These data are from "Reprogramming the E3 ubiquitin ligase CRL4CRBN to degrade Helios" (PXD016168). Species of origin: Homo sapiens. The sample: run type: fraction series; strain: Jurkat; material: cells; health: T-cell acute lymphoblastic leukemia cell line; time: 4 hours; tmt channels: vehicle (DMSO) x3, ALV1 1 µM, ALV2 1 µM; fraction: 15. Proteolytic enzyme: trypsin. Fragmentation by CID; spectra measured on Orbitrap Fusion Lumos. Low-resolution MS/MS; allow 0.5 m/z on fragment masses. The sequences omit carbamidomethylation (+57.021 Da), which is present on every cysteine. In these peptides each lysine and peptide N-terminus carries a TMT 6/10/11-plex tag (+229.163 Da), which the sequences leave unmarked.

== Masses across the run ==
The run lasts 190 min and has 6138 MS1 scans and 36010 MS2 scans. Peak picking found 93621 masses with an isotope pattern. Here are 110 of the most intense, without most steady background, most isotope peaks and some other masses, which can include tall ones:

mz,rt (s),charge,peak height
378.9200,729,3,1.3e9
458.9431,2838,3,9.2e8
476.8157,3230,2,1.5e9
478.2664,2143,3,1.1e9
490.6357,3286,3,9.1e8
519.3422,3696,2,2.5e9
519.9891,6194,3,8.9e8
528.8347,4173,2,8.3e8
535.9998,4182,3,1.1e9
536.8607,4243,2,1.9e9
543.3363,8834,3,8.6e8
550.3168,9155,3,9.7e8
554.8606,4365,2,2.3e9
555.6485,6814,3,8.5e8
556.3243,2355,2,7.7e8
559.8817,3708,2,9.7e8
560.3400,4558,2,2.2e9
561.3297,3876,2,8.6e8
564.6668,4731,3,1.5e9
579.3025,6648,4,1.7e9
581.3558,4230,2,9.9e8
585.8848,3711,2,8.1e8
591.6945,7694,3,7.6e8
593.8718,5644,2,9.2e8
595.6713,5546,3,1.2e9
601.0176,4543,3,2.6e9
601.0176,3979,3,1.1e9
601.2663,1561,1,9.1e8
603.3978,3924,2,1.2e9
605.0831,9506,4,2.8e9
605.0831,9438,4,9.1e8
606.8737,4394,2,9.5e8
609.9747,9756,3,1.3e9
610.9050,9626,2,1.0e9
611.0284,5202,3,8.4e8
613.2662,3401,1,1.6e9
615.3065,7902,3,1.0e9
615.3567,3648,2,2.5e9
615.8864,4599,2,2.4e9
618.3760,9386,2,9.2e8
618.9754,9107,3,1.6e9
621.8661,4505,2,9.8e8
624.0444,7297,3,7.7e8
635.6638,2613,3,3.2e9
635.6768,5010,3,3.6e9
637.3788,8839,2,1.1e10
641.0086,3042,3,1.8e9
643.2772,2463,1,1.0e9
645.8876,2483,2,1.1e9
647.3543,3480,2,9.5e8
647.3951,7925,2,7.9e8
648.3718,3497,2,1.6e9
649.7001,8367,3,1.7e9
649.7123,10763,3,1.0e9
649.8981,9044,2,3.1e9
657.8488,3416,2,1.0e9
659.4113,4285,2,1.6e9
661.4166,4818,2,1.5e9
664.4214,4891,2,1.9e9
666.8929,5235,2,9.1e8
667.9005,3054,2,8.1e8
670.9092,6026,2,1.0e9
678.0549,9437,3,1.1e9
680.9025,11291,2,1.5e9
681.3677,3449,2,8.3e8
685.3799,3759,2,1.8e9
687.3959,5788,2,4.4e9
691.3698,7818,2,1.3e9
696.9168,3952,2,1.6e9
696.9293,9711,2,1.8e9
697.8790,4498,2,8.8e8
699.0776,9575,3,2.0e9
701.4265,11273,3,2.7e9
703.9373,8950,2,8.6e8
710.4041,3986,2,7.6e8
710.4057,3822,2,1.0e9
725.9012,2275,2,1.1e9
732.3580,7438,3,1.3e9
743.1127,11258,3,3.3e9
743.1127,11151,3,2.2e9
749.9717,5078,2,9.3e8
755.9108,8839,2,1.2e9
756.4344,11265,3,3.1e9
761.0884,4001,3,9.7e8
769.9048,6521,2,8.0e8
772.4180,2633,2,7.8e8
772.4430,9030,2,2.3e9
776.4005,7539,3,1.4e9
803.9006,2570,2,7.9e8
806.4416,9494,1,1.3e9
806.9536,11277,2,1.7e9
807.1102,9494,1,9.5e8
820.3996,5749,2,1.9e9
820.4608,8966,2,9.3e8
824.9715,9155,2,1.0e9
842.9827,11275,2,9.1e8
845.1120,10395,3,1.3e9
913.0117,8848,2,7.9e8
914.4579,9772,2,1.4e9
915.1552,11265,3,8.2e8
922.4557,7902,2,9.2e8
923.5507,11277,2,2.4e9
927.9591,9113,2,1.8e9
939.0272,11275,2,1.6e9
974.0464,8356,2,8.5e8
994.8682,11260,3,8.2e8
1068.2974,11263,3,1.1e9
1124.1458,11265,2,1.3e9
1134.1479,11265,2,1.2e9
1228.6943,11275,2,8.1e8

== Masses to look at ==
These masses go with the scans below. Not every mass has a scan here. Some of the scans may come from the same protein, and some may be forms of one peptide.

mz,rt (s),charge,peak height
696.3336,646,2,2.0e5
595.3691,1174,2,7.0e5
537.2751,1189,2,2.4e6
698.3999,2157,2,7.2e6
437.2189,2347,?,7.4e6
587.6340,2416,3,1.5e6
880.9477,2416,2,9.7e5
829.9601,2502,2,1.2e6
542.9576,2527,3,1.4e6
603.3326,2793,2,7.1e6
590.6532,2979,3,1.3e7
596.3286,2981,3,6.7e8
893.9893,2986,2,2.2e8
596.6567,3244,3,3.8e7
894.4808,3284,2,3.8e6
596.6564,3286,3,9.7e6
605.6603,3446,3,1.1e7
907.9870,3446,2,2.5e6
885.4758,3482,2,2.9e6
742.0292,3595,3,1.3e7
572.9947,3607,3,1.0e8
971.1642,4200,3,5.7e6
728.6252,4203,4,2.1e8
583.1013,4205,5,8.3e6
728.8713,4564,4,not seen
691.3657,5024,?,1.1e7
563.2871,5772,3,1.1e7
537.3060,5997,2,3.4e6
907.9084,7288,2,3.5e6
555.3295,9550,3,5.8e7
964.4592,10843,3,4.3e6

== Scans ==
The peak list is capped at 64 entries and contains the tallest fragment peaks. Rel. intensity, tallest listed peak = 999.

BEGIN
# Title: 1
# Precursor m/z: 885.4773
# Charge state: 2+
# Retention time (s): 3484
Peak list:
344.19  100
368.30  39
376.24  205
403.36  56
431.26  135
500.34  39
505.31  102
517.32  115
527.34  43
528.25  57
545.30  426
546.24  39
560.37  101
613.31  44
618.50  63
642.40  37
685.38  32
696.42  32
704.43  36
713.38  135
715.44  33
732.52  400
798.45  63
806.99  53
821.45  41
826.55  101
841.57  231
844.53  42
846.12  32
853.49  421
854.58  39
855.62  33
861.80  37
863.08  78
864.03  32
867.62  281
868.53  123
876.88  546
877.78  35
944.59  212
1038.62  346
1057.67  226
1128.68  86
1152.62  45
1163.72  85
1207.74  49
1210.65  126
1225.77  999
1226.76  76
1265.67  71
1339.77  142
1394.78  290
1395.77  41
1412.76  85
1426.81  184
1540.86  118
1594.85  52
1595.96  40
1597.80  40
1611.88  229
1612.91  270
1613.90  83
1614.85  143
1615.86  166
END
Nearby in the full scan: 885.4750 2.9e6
Ranked matches:
  NSNPALN[-17.0265]DNLEK: 75%
  anything else: 25%
Labelled peaks: 376.24: y1; 505.31: y2; 618.50: y3; 732.52: y4; 944.59: y6; 1057.67: y7; 1128.68: y8; 1225.77: y9; 613.31: y9++; 1339.77: y10; 1426.81: y11; 344.19: b1; 431.26: b2; 545.30: b3; 642.40: b4; 713.38: b5; 826.55: b6; 1038.62: b8; 1152.62: b9; 1265.67: b10; 1394.78: b11; 715.44: y4-NH3; 1207.74: y9-H2O; 527.34: b3-H2O; 528.25: b3-NH3; 696.42: b5-NH3; 403.36: a2; 517.32: a3; 685.38: a5; 798.45: a6; 876.88: precursor-H2O++; 546.24: b3 iso1; 1226.76: y9 iso1; 1395.77: b11 iso1

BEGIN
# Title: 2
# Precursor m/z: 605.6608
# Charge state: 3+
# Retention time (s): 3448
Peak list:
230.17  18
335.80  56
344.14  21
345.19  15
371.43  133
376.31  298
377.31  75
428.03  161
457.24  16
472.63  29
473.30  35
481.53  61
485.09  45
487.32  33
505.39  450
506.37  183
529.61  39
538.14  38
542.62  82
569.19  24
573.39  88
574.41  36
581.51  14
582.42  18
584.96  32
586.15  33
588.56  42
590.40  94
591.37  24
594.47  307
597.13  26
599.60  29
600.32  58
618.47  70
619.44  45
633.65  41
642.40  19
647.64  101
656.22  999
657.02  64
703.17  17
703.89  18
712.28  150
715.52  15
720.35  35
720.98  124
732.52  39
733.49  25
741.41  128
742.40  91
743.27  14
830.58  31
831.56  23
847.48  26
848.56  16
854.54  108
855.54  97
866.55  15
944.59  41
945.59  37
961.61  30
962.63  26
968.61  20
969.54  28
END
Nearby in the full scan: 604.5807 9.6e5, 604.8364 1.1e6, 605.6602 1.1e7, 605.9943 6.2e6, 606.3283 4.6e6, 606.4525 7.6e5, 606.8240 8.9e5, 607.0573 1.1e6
Ranked matches:
  NS[+27.9949]NPALNDNLEK: 85%
  anything else: 15%
Labelled peaks: 376.31: y1; 505.39: y2; 618.47: y3; 732.52: y4; 847.48: y5; 961.61: y6; 481.53: y6++; 741.41: b5; 371.43: b5++; 854.54: b6; 428.03: b6++; 968.61: b7; 542.62: b8++; 656.22: b10++; 944.59: y6-NH3; 590.40: b9-H2O++; 573.39: b3 or y8++; 377.31: y1 iso1; 506.37: y2 iso1; 848.56: y5 iso1

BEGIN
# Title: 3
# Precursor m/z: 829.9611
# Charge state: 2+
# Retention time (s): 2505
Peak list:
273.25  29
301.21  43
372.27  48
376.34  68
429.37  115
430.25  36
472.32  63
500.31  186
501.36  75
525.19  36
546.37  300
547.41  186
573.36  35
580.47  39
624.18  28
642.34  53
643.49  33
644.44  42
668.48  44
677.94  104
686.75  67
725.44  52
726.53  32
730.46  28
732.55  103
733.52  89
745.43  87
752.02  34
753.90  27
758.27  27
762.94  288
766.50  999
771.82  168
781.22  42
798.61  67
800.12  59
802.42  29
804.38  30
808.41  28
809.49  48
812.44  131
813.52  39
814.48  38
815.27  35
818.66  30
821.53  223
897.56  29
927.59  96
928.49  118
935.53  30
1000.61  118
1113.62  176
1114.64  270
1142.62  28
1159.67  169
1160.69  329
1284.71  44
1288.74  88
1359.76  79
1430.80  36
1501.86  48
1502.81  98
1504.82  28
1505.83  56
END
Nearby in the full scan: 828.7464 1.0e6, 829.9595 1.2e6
Ranked matches: no confident match

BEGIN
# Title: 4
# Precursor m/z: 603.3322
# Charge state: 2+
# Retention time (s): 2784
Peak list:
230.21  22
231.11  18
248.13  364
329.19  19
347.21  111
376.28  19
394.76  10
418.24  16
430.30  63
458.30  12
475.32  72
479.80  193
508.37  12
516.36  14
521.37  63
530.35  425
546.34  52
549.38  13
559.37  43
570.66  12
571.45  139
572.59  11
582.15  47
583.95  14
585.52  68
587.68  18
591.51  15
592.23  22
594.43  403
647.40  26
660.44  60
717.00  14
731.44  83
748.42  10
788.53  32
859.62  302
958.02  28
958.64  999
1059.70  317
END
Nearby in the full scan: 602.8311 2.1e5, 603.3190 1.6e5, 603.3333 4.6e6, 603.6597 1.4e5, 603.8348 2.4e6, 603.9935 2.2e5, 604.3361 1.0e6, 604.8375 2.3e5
Ranked matches:
  STGGQAGSRR: 80%
  anything else: 20%
Labelled peaks: 546.34: y5; 660.44: b5; 731.44: y7 or b6; 594.43: precursor-H2O++

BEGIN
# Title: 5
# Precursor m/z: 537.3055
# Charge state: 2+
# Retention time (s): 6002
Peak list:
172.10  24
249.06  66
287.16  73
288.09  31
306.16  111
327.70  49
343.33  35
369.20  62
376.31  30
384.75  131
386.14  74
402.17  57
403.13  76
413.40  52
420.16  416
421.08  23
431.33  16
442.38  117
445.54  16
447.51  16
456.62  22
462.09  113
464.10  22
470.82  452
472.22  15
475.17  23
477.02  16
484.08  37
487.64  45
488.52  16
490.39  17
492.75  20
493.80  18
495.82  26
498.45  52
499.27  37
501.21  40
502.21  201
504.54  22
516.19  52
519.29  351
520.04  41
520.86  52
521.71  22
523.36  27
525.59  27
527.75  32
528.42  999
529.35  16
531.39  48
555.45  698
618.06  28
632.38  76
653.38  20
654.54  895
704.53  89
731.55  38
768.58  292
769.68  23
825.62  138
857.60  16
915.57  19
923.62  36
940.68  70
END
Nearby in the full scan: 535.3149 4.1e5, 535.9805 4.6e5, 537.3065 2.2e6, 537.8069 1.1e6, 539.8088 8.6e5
Ranked matches:
  LVIVNGDD: 99%
Labelled peaks: 249.06: y2; 306.16: y3; 420.16: y4; 519.29: y5; 632.38: y6; 731.55: y7; 343.33: b1; 442.38: b2; 555.45: b3; 654.54: b4; 768.58: b5; 825.62: b6; 940.68: b7; 402.17: y4-H2O; 403.13: y4-NH3; 501.21: y5-H2O; 502.21: y5-NH3; 923.62: b7-NH3; 528.42: precursor-H2O++; 421.08: y4 iso1; 769.68: b5 iso1

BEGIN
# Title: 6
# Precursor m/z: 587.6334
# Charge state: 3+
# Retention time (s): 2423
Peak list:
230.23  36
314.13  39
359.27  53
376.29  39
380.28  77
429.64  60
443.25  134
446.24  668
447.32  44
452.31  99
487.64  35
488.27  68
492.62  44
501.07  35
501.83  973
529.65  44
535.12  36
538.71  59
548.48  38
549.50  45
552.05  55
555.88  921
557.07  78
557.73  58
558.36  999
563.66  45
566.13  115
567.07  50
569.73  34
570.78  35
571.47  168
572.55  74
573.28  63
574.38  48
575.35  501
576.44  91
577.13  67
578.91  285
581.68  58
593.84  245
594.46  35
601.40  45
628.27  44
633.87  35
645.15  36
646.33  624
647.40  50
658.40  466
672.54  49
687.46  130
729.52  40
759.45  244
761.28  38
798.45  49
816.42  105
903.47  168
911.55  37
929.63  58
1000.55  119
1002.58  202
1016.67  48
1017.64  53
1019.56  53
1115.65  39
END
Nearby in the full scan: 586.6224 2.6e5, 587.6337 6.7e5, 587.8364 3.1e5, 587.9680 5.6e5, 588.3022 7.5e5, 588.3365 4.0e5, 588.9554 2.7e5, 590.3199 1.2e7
Ranked matches:
  EQEASEVLAEPSSR: 99%
Labelled peaks: 446.24: y4; 575.35: y5; 646.33: y6; 759.45: y7; 380.28: y7++; 573.28: y11++; 359.27: b1; 687.46: b4; 903.47: b6; 452.31: b6++; 1002.58: b7; 501.83: b7++; 1115.65: b8; 558.36: b8++; 593.84: b9++; 658.40: b10++; 447.32: y4 iso1; 576.44: y5 iso1; 647.40: y6 iso1

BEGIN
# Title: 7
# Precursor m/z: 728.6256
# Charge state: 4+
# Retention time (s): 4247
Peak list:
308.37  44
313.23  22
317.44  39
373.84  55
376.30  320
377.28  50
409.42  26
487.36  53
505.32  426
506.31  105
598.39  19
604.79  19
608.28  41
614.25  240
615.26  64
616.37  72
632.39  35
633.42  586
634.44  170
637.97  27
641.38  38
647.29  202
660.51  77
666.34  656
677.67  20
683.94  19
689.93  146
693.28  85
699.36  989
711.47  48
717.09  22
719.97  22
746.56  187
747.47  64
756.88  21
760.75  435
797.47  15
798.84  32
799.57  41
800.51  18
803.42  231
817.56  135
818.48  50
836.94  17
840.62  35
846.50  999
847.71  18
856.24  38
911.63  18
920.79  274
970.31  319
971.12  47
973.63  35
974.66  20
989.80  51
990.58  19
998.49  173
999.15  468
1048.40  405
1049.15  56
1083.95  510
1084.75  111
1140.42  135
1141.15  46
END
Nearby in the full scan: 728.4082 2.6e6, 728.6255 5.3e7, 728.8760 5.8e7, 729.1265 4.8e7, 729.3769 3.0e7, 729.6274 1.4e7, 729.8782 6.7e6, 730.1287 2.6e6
Ranked matches:
  HIDCAHVYQNENEVGVAIQEK: 99%
Labelled peaks: 376.30: y1; 505.32: y2; 633.42: y3; 746.56: y4; 373.84: y4++; 817.56: y5; 409.42: y5++; 973.63: y7; 798.84: b11++; 920.79: b13++; 614.25: b13+++; 970.31: b14++; 647.29: b14+++; 998.49: b15++; 666.34: b15+++; 1048.40: b16++; 699.36: b16+++; 1083.95: b17++; 1140.42: b18++; 760.75: b18+++; 803.42: b19+++; 846.50: b20+++; 616.37: y3-NH3; 799.57: y5-H2O; 377.28: y1 iso1; 506.31: y2 iso1; 634.44: y3 iso1; 747.47: y4 iso1; 800.51: y5-H2O iso1; 818.48: y5 iso1; 974.66: y7 iso1

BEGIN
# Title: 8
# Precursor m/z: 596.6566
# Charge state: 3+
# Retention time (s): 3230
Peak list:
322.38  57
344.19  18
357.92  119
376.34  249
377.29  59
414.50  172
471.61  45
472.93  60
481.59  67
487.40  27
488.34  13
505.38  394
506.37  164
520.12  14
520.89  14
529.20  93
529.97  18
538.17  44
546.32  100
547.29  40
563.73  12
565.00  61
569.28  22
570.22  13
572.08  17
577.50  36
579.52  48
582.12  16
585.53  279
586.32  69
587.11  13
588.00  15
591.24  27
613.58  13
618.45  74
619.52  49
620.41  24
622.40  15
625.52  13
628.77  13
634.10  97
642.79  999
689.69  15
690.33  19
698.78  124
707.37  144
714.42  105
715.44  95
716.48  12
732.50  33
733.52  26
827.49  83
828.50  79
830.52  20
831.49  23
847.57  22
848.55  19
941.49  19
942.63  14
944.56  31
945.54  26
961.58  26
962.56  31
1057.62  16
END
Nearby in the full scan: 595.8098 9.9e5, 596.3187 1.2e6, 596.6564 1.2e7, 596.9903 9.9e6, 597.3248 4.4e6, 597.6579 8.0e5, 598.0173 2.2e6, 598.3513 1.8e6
Against scan 2, this peptide measures about 27.01 Da lighter. Shared peaks include that scan's y1, y2, y3, y4, y5 and y6. Moved by the same mass, divided by the ion's charge: that scan's b5 to 714.42, b6 to 827.49, b6++ to 414.50, b7 to 941.49, b10++ to 642.79.
Ranked matches:
  NSN[+0.9840]PALNDNLEK: 70%
  N[+0.9840]SNPALNDNLEK: 25%
The site of the modification is ambiguous.
Labelled peaks, taking the likeliest candidate: 376.34: y1; 505.38: y2; 618.45: y3; 732.50: y4; 847.57: y5; 961.58: y6; 546.32: b3; 714.42: b5; 827.49: b6; 414.50: b6++; 941.49: b7; 642.79: b10++; 487.40: y2-H2O; 830.52: y5-NH3; 944.56: y6-NH3; 357.92: b5++ or y4-H2O++; 377.29: y1 iso1; 506.37: y2 iso1; 547.29: b3 iso1; 942.63: b7 iso1

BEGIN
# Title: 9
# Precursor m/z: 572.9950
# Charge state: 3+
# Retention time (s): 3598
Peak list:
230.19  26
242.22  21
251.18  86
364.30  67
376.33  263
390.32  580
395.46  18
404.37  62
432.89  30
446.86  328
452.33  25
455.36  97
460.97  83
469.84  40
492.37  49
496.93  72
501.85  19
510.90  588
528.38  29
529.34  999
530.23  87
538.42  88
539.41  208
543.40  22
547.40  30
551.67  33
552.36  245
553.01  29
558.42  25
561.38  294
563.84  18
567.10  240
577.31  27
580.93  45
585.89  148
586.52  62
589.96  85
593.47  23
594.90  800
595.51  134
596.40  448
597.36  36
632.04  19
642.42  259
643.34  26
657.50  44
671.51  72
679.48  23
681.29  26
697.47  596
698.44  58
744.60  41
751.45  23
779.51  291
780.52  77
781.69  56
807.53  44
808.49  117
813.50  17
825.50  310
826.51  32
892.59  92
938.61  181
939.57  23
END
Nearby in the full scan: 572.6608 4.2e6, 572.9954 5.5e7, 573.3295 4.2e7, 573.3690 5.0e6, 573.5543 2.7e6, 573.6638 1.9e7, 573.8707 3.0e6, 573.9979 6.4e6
Ranked matches:
  PSDLHLQTGYK: 99%
Labelled peaks: 376.33: y1; 539.41: y2; 596.40: y3; 697.47: y4; 825.50: y5; 938.61: y6; 469.84: y6++; 538.42: y7++; 594.90: y8++; 529.34: b3; 642.42: b4; 779.51: b5; 390.32: b5++; 892.59: b6; 446.86: b6++; 510.90: b7++; 561.38: b8++; 589.96: b9++; 671.51: b10++; 679.48: y4-H2O; 807.53: y5-H2O; 808.49: y5-NH3; 460.97: y6-H2O++; 585.89: y8-H2O++; 552.36: b8-H2O++; 567.10: precursor-H2O+++; 530.23: b3 iso1; 597.36: y3 iso1; 643.34: b4 iso1; 698.44: y4 iso1; 780.52: b5 iso1; 826.51: y5 iso1; 939.57: y6 iso1

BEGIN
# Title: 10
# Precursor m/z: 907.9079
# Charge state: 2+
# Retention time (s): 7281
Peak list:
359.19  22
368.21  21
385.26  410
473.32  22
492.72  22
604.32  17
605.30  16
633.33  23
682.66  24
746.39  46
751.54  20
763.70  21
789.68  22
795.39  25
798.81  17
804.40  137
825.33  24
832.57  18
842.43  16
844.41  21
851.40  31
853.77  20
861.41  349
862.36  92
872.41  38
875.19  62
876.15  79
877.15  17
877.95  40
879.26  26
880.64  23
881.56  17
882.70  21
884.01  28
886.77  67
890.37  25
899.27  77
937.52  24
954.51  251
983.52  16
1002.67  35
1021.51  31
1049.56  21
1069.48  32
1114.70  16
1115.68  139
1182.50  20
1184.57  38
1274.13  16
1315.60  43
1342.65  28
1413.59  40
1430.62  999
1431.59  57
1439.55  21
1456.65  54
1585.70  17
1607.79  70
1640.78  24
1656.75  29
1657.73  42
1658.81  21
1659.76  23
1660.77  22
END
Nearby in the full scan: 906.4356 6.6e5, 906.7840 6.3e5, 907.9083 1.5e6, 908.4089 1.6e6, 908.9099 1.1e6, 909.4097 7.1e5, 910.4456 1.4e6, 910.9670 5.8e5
Ranked matches:
  ENCLDCYMDPLR: 99%
Labelled peaks: 385.26: y3; 954.51: y7; 1069.48: y8; 1182.50: y9; 1342.65: y10; 1456.65: y11; 359.19: b1; 473.32: b2; 633.33: b3; 746.39: b4; 861.41: b5; 1021.51: b6; 1184.57: b7; 1315.60: b8; 1430.62: b9; 1640.78: b11; 368.21: y3-NH3; 937.52: y7-NH3; 1439.55: y11-NH3; 844.41: b5-NH3; 1413.59: b9-NH3; 862.36: b5 iso1; 1431.59: b9 iso1

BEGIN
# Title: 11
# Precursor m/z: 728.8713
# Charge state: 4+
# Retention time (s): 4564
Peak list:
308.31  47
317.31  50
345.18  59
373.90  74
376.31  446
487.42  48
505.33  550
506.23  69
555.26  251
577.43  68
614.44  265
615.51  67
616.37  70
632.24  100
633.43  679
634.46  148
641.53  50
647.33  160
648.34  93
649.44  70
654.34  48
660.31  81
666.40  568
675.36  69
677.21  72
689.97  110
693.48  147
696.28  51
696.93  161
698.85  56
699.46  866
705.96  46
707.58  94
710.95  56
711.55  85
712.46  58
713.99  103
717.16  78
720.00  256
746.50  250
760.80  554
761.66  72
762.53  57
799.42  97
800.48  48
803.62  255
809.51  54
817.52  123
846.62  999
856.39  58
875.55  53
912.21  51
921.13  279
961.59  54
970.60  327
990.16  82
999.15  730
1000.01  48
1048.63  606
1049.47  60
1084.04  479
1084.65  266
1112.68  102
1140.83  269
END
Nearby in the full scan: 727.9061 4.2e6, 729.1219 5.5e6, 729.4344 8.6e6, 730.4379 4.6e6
Compared with scan 7, the neutral mass is about 0.98 Da heavier. The peaks in common include scan 7's b19+++, b20+++, y1, y2, y3, y4, y4++ and y5.
Ranked matches:
  HIDCAHVYQN[+0.9840]ENEVGVAIQEK: 60%
  HIDCAHVYQNEN[+0.9840]EVGVAIQEK: 30%
  HIDCAHVYQ[+0.9840]NENEVGVAIQEK: 5%
The site of the modification is ambiguous.
Labelled peaks, taking the likeliest candidate: 376.31: y1; 505.33: y2; 633.43: y3; 317.31: y3++; 746.50: y4; 373.90: y4++; 817.52: y5; 799.42: b11++; 856.39: b12++; 921.13: b13++; 614.44: b13+++; 970.60: b14++; 647.33: b14+++; 999.15: b15++; 666.40: b15+++; 1048.63: b16++; 699.46: b16+++; 1084.04: b17++; 1140.83: b18++; 760.80: b18+++; 803.62: b19+++; 846.62: b20+++; 616.37: y3-NH3; 577.43: b3-H2O; 961.59: b14-H2O++; 990.16: b15-H2O++; 506.23: y2 iso1; 634.46: y3 iso1

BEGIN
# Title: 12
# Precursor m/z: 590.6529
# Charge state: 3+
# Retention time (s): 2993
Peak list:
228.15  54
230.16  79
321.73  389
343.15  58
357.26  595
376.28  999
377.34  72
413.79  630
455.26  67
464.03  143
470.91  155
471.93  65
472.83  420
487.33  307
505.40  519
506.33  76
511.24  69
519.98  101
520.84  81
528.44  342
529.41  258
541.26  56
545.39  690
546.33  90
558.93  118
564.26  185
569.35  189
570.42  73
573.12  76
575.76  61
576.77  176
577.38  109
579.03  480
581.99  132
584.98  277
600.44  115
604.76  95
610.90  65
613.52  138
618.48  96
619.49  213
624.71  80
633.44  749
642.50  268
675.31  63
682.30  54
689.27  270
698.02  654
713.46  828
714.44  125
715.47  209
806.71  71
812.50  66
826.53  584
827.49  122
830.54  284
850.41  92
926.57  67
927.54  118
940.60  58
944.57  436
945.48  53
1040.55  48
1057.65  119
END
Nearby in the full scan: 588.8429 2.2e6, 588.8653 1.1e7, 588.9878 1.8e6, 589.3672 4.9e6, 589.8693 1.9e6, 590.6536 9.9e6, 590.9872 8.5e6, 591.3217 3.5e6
Relative to scan 2, the neutral mass is about 45.02 Da lighter. Shared peaks include that scan's y1, y2 and y3. Moved by the same mass, divided by the ion's charge: that scan's b10++ to 633.44.
Ranked matches:
  NSNPALNDN[-17.0265]LEK: 70%
  anything else: 30%
Labelled peaks: 376.28: y1; 505.40: y2; 618.48: y3; 715.47: y4; 830.54: y5; 944.57: y6; 472.83: y6++; 1057.65: y7; 613.52: y9++; 545.39: b3; 642.50: b4; 713.46: b5; 826.53: b6; 413.79: b6++; 940.60: b7; 470.91: b7++; 528.44: b8++; 576.77: b9++; 633.44: b10++; 698.02: b11++; 600.44: y3-H2O; 812.50: y5-H2O; 926.57: y6-H2O; 927.54: y6-NH3; 464.03: y6-H2O++; 584.98: precursor-H2O+++; 377.34: y1 iso1; 506.33: y2 iso1; 546.33: b3 iso1; 714.44: b5 iso1; 827.49: b6 iso1; 945.48: y6 iso1

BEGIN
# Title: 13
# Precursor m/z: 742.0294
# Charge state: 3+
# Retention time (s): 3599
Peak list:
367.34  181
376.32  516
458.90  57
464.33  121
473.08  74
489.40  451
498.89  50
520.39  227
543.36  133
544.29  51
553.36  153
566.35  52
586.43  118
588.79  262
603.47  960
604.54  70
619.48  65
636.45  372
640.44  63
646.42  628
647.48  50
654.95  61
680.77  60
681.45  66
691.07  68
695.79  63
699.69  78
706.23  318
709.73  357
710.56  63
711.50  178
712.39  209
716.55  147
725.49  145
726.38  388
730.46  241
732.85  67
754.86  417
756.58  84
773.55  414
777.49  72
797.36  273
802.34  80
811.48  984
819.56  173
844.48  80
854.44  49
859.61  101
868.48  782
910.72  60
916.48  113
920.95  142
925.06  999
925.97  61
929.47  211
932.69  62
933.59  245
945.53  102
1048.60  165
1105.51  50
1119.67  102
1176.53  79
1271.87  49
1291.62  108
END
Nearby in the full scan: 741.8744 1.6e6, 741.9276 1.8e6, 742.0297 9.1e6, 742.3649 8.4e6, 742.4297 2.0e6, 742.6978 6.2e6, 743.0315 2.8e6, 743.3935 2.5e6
Ranked matches:
  HPGCYTCADCGLNLK: 99%
Labelled peaks: 376.32: y1; 489.40: y2; 603.47: y3; 716.55: y4; 773.55: y5; 933.59: y6; 1048.60: y7; 1119.67: y8; 640.44: y9++; 691.07: y10++; 929.47: y14++; 367.34: b1; 464.33: b2; 681.45: b4; 844.48: b5; 945.53: b6; 1105.51: b7; 553.36: b7++; 1176.53: b8; 588.79: b8++; 1291.62: b9; 646.42: b9++; 726.38: b10++; 754.86: b11++; 811.48: b12++; 868.48: b13++; 925.06: b14++; 586.43: y3-NH3; 756.58: y5-NH3; 802.34: b12-H2O++; 859.61: b13-H2O++; 604.54: y3 iso1

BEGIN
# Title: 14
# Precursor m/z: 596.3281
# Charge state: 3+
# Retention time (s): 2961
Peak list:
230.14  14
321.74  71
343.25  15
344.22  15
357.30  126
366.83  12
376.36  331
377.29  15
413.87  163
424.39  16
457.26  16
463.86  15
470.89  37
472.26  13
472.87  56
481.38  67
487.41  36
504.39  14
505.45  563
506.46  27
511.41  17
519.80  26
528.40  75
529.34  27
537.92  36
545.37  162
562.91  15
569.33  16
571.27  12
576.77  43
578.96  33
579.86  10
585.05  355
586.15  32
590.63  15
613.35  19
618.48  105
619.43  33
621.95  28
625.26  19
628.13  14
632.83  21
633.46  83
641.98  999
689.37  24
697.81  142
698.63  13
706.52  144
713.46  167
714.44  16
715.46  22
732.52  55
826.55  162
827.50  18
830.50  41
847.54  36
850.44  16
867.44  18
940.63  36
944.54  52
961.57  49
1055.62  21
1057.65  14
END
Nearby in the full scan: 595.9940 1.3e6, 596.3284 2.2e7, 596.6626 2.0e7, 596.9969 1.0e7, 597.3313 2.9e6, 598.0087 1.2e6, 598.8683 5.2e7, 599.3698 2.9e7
Against scan 2, this peptide measures about 28.00 Da lighter. Recurring here: scan 2's y1, y2, y3, y4, y5, y6 and y6++. Moved by the same mass, divided by the ion's charge: that scan's b5 to 713.46, b5++ to 357.30, b6 to 826.55, b6++ to 413.87, b7 to 940.63.
Ranked matches:
  NSNPALNDNLEK: 99%
Labelled peaks: 376.36: y1; 505.45: y2; 618.48: y3; 732.52: y4; 847.54: y5; 961.57: y6; 481.38: y6++; 537.92: y7++; 621.95: y9++; 545.37: b3; 713.46: b5; 357.30: b5++; 826.55: b6; 413.87: b6++; 940.63: b7; 470.89: b7++; 1055.62: b8; 585.05: b9++; 641.98: b10++; 706.52: b11++; 487.41: y2-H2O; 715.46: y4-NH3; 830.50: y5-NH3; 944.54: y6-NH3; 697.81: b11-H2O++ or b11-NH3++; 377.29: y1 iso1; 506.46: y2 iso1; 619.43: y3 iso1; 714.44: b5 iso1; 827.50: b6 iso1

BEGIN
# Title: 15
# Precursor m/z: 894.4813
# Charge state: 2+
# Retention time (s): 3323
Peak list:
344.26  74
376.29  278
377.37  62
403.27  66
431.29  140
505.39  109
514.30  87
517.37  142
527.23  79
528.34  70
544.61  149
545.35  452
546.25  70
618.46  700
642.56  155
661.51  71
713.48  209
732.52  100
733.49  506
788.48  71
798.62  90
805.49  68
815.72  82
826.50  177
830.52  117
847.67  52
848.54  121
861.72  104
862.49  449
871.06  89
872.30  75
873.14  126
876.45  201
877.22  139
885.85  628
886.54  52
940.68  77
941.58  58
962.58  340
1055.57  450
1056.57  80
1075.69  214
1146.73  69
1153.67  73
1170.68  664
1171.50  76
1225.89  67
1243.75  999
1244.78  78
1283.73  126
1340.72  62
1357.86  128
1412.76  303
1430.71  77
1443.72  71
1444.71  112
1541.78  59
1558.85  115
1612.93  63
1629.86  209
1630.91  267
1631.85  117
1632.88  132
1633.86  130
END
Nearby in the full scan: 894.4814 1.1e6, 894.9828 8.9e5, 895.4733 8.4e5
Relative to scan 14, this peptide measures about 0.99 Da heavier. Recurring here: that scan's b3, b5, b6, b7, b8, y1, y2 and y3.
Ranked matches:
  NSNPALNDN[+0.9840]LEK: 99%
Labelled peaks: 376.29: y1; 505.39: y2; 618.46: y3; 733.49: y4; 848.54: y5; 962.58: y6; 1075.69: y7; 1146.73: y8; 1243.75: y9; 1357.86: y10; 1444.71: y11; 344.26: b1; 431.29: b2; 545.35: b3; 642.56: b4; 713.48: b5; 826.50: b6; 940.68: b7; 1055.57: b8; 1170.68: b9; 1283.73: b10; 1412.76: b11; 830.52: y5-H2O; 1340.72: y10-NH3; 527.23: b3-H2O; 1153.67: b9-NH3; 403.27: a2; 517.37: a3; 885.85: precursor-H2O++; 377.37: y1 iso1; 546.25: b3 iso1; 941.58: b7 iso1; 1056.57: b8 iso1; 1171.50: b9 iso1; 1244.78: y9 iso1

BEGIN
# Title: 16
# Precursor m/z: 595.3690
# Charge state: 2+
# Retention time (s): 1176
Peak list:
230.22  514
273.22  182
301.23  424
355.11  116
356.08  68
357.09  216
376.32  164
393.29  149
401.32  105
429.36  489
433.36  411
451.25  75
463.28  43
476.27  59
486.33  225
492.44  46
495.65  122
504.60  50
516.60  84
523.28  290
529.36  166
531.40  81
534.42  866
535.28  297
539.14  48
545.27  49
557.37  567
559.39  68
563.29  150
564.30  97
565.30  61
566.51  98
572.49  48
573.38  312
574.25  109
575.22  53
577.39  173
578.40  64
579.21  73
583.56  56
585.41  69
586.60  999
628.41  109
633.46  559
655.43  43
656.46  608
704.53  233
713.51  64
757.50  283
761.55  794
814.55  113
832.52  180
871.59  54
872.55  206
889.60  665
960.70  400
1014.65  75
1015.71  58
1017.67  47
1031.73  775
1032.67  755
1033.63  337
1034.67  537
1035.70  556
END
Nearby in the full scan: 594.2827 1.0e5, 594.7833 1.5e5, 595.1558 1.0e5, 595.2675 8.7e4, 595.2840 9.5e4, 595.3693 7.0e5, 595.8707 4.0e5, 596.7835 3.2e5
Ranked matches:
  AQGAVTGK: 99%
Labelled peaks: 376.32: y1; 433.36: y2; 534.42: y3; 633.46: y4; 704.53: y5; 761.55: y6; 889.60: y7; 301.23: b1; 429.36: b2; 486.33: b3; 557.37: b4; 656.46: b5; 757.50: b6; 814.55: b7; 871.59: y7-H2O; 872.55: y7-NH3; 273.22: a1; 401.32: a2; 529.36: a4; 628.41: a5; 586.60: precursor-H2O++; 535.28: y3 iso1

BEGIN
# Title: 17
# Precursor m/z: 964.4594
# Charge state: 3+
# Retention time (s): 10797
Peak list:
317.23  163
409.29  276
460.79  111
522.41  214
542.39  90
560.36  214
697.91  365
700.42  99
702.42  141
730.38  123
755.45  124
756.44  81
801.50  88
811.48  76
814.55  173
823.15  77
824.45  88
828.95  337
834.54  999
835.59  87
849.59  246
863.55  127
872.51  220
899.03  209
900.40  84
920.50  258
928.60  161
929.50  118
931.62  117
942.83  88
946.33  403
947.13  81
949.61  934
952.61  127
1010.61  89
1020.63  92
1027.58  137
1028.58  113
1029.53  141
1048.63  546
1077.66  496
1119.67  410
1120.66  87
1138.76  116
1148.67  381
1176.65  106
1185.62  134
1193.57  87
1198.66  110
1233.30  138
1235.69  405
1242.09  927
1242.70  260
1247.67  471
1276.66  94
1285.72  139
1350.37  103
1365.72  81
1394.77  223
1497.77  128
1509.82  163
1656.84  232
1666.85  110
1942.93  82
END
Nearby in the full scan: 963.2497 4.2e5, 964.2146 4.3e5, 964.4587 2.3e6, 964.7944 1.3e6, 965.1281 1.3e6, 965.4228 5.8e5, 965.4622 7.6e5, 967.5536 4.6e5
Ranked matches:
  SPGACFAQAQFDFSAQDPSQLSFR: 99%
Labelled peaks: 409.29: y3; 522.41: y4; 834.54: y7; 949.61: y8; 1077.66: y9; 1148.67: y10; 1235.69: y11; 1497.77: y13; 823.15: y14++; 317.23: b1; 542.39: b4; 702.42: b5; 849.59: b6; 920.50: b7; 460.79: b7++; 1048.63: b8; 1119.67: b9; 560.36: b9++; 1247.67: b10; 1394.77: b11; 697.91: b11++; 1509.82: b12; 755.45: b12++; 1656.84: b13; 828.95: b13++; 872.51: b14++; 1942.93: b16; 1029.53: b17++; 1185.62: b20++; 1242.09: b21++; 1285.72: b22++; 931.62: y8-H2O; 1365.72: y12-NH3; 863.55: b14-H2O++; 899.03: b15-H2O++; 1176.65: b20-H2O++; 1233.30: b21-H2O++; 1276.66: b22-H2O++; 1350.37: b23-H2O++; 1020.63: a8 or b17-H2O++; 835.59: y7 iso1; 1120.66: b9 iso1

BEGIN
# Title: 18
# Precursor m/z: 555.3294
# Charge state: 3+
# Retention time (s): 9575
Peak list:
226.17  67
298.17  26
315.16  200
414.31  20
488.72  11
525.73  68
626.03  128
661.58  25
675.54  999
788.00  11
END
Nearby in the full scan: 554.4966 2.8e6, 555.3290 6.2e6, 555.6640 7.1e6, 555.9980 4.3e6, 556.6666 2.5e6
Ranked matches:
  LLPHQLYGVVPQA: 90%
Labelled peaks: 315.16: y3; 414.31: y4; 661.58: y12++; 626.03: b9++; 675.54: b10++; 298.17: y3-NH3

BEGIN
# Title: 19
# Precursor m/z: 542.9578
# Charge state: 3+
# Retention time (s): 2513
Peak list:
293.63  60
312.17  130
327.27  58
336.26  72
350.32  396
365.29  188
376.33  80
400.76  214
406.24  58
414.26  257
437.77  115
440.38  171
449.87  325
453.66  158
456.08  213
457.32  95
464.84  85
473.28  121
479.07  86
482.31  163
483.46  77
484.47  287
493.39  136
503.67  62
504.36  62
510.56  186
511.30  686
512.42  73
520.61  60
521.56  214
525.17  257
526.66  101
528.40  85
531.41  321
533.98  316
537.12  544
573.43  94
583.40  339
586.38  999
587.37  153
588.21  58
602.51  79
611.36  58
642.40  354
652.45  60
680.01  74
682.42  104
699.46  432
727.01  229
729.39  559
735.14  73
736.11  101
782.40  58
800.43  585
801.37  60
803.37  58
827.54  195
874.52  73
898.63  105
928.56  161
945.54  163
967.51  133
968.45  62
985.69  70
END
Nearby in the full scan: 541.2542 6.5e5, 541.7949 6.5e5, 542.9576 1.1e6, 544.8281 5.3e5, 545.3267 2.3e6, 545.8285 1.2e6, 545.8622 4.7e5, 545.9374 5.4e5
Ranked matches:
  VQELQASMAQHR: 99%
Labelled peaks: 312.17: y2; 440.38: y3; 511.30: y4; 642.40: y5; 729.39: y6; 365.29: y6++; 800.43: y7; 400.76: y7++; 928.56: y8; 464.84: y8++; 521.56: y9++; 586.38: b3; 699.46: b4; 827.54: b5; 898.63: b6; 449.87: b6++; 985.69: b7; 727.01: b11++; 782.40: y7-H2O; 682.42: b4-NH3; 484.47: b7-H2O++; 493.39: b7++ or y4-H2O; 537.12: precursor-H2O+++; 587.37: b3 iso1; 801.37: y7 iso1

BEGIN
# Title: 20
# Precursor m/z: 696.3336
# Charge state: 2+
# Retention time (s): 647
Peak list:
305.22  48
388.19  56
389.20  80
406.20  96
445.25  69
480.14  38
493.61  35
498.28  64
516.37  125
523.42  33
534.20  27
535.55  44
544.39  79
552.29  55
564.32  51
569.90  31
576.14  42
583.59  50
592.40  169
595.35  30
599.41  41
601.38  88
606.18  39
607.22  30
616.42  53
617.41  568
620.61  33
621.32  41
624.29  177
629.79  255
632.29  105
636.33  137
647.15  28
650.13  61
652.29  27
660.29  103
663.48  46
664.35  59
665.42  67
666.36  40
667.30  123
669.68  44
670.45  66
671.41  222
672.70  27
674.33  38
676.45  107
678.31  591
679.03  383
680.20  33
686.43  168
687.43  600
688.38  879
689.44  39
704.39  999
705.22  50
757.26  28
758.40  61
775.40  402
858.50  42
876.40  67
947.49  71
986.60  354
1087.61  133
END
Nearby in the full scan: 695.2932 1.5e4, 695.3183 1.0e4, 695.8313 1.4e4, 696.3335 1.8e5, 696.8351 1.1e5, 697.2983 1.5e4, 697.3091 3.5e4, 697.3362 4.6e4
Ranked matches:
  SQATSPGQTNGD: 99%
Labelled peaks: 305.22: y3; 406.20: y4; 534.20: y5; 688.38: y7; 775.40: y8; 876.40: y9; 947.49: y10; 445.25: b2; 516.37: b3; 617.41: b4; 704.39: b5; 986.60: b8; 1087.61: b9; 388.19: y4-H2O; 389.20: y4-NH3; 671.41: y7-NH3; 758.40: y8-NH3; 498.28: b3-H2O; 599.41: b4-H2O; 686.43: b5-H2O; 676.45: a5; 687.43: precursor-H2O++; 689.44: y7 iso1; 705.22: b5 iso1

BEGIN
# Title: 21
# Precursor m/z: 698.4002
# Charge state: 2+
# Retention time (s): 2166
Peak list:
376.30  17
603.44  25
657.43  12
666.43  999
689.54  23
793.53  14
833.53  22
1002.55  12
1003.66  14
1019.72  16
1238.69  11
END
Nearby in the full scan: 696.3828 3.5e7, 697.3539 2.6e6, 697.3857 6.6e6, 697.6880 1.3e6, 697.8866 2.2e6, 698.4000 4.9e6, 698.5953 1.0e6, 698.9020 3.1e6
Ranked matches:
  M[+15.9949]SVTEGGIK: 90%
Labelled peaks: 376.30: y1; 603.44: y4; 833.53: y6; 689.54: precursor-H2O++

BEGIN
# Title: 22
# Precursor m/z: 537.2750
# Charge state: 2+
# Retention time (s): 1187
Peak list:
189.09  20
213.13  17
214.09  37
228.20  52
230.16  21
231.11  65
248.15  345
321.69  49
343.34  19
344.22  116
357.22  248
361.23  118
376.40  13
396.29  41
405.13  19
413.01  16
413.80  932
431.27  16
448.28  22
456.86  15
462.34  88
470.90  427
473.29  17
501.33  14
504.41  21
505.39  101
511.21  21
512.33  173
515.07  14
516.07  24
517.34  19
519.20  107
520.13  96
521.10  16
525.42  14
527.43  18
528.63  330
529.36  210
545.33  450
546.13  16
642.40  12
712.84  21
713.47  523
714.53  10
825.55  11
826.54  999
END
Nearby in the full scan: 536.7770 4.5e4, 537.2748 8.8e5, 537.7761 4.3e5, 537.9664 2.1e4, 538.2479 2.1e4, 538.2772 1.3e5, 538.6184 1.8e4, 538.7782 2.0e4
Relative to scan 14, this peptide measures about 713.43 Da lighter. Shared peaks include scan 14's b3, b5 and b6. Moved by the same mass: that scan's y6 to 248.15 (y2 here).
Ranked matches:
  NSNPALND: 99%
Labelled peaks: 248.15: y2; 361.23: y3; 529.36: y5; 545.33: b3; 642.40: b4; 713.47: b5; 826.54: b6; 230.16: y2-H2O; 231.11: y2-NH3; 511.21: y5-H2O; 512.33: y5-NH3; 344.22: b1 or y3-NH3; 528.63: precursor-H2O++; 714.53: b5 iso1

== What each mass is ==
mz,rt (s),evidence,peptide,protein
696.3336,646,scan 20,SQATSPGQTNGD,PDLIM2
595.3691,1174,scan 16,AQGAVTGK,XRCC1
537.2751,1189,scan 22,NSNPALND,CLIC1
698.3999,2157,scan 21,M[+15.9949]SVTEGGIK,POLR2A
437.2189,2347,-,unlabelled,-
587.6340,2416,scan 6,EQEASEVLAEPSSR,PHLDB3
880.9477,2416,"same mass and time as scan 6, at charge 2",EQEASEVLAEPSSR,PHLDB3
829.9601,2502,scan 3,unlabelled,-
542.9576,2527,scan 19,VQELQASMAQHR,PHLDB3
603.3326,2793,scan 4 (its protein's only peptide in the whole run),STGGQAGSRR (uncertain),"LINC02875, if the peptide is right (rests on one peptide)"
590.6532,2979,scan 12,NSNPALNDN[-17.0265]LEK (uncertain),"CLIC1, if the peptide is right"
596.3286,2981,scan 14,NSNPALNDNLEK,CLIC1
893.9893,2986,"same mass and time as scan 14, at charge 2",NSNPALNDNLEK,CLIC1
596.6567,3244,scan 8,NSN[+0.9840]PALNDNLEK (site uncertain),CLIC1
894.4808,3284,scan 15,NSNPALNDN[+0.9840]LEK,CLIC1
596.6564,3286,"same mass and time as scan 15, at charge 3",NSNPALNDN[+0.9840]LEK,CLIC1
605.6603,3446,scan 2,NS[+27.9949]NPALNDNLEK,CLIC1
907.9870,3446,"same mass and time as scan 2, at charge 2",NS[+27.9949]NPALNDNLEK,CLIC1
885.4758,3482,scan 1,NSNPALN[-17.0265]DNLEK (uncertain),"CLIC1, if the peptide is right"
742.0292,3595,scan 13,HPGCYTCADCGLNLK,PDLIM2
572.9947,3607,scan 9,PSDLHLQTGYK,POLR2A
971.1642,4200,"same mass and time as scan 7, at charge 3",HIDCAHVYQNENEVGVAIQEK,AKR1B1
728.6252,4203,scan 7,HIDCAHVYQNENEVGVAIQEK,AKR1B1
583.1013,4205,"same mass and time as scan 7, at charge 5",HIDCAHVYQNENEVGVAIQEK,AKR1B1
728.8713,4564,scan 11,HIDCAHVYQN[+0.9840]ENEVGVAIQEK (site uncertain),AKR1B1
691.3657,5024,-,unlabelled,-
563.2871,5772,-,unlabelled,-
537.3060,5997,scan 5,LVIVNGDD,POLR2A
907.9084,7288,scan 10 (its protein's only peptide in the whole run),ENCLDCYMDPLR,TINF2 (rests on one peptide)
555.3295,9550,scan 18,LLPHQLYGVVPQA,XRCC1
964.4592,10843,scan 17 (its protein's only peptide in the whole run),SPGACFAQAQFDFSAQDPSQLSFR,GRAP (rests on one peptide)

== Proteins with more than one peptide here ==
- Scans 2, 8, 14, 15 and 22: 2 peptides of Chloride intracellular channel protein 1 (CLIC1, O00299). These scans cover residues 120-131 of its 241 residues. Scans 1 and 12 may belong here too.
- Scans 5, 9 and 21: 3 peptides of DNA-directed RNA polymerase II subunit RPB1 (POLR2A, P24928). These scans cover residues 34-42, 435-445 and 1020-1027 of its 1970 residues.
- Scans 6 and 19: 2 peptides of Pleckstrin homology-like domain family B member 3 (PHLDB3, Q6NSJ2). These scans cover residues 34-47 and 264-275 of its 640 residues.
- Scans 13 and 20: 2 peptides of PDZ and LIM domain protein 2 (PDLIM2, Q96JY6). These scans cover residues 83-94 and 307-321 of its 352 residues.
- Scans 16 and 18: 2 peptides of DNA repair protein XRCC1 (XRCC1, P18887). These scans cover residues 291-298 and 621-633 of its 633 residues.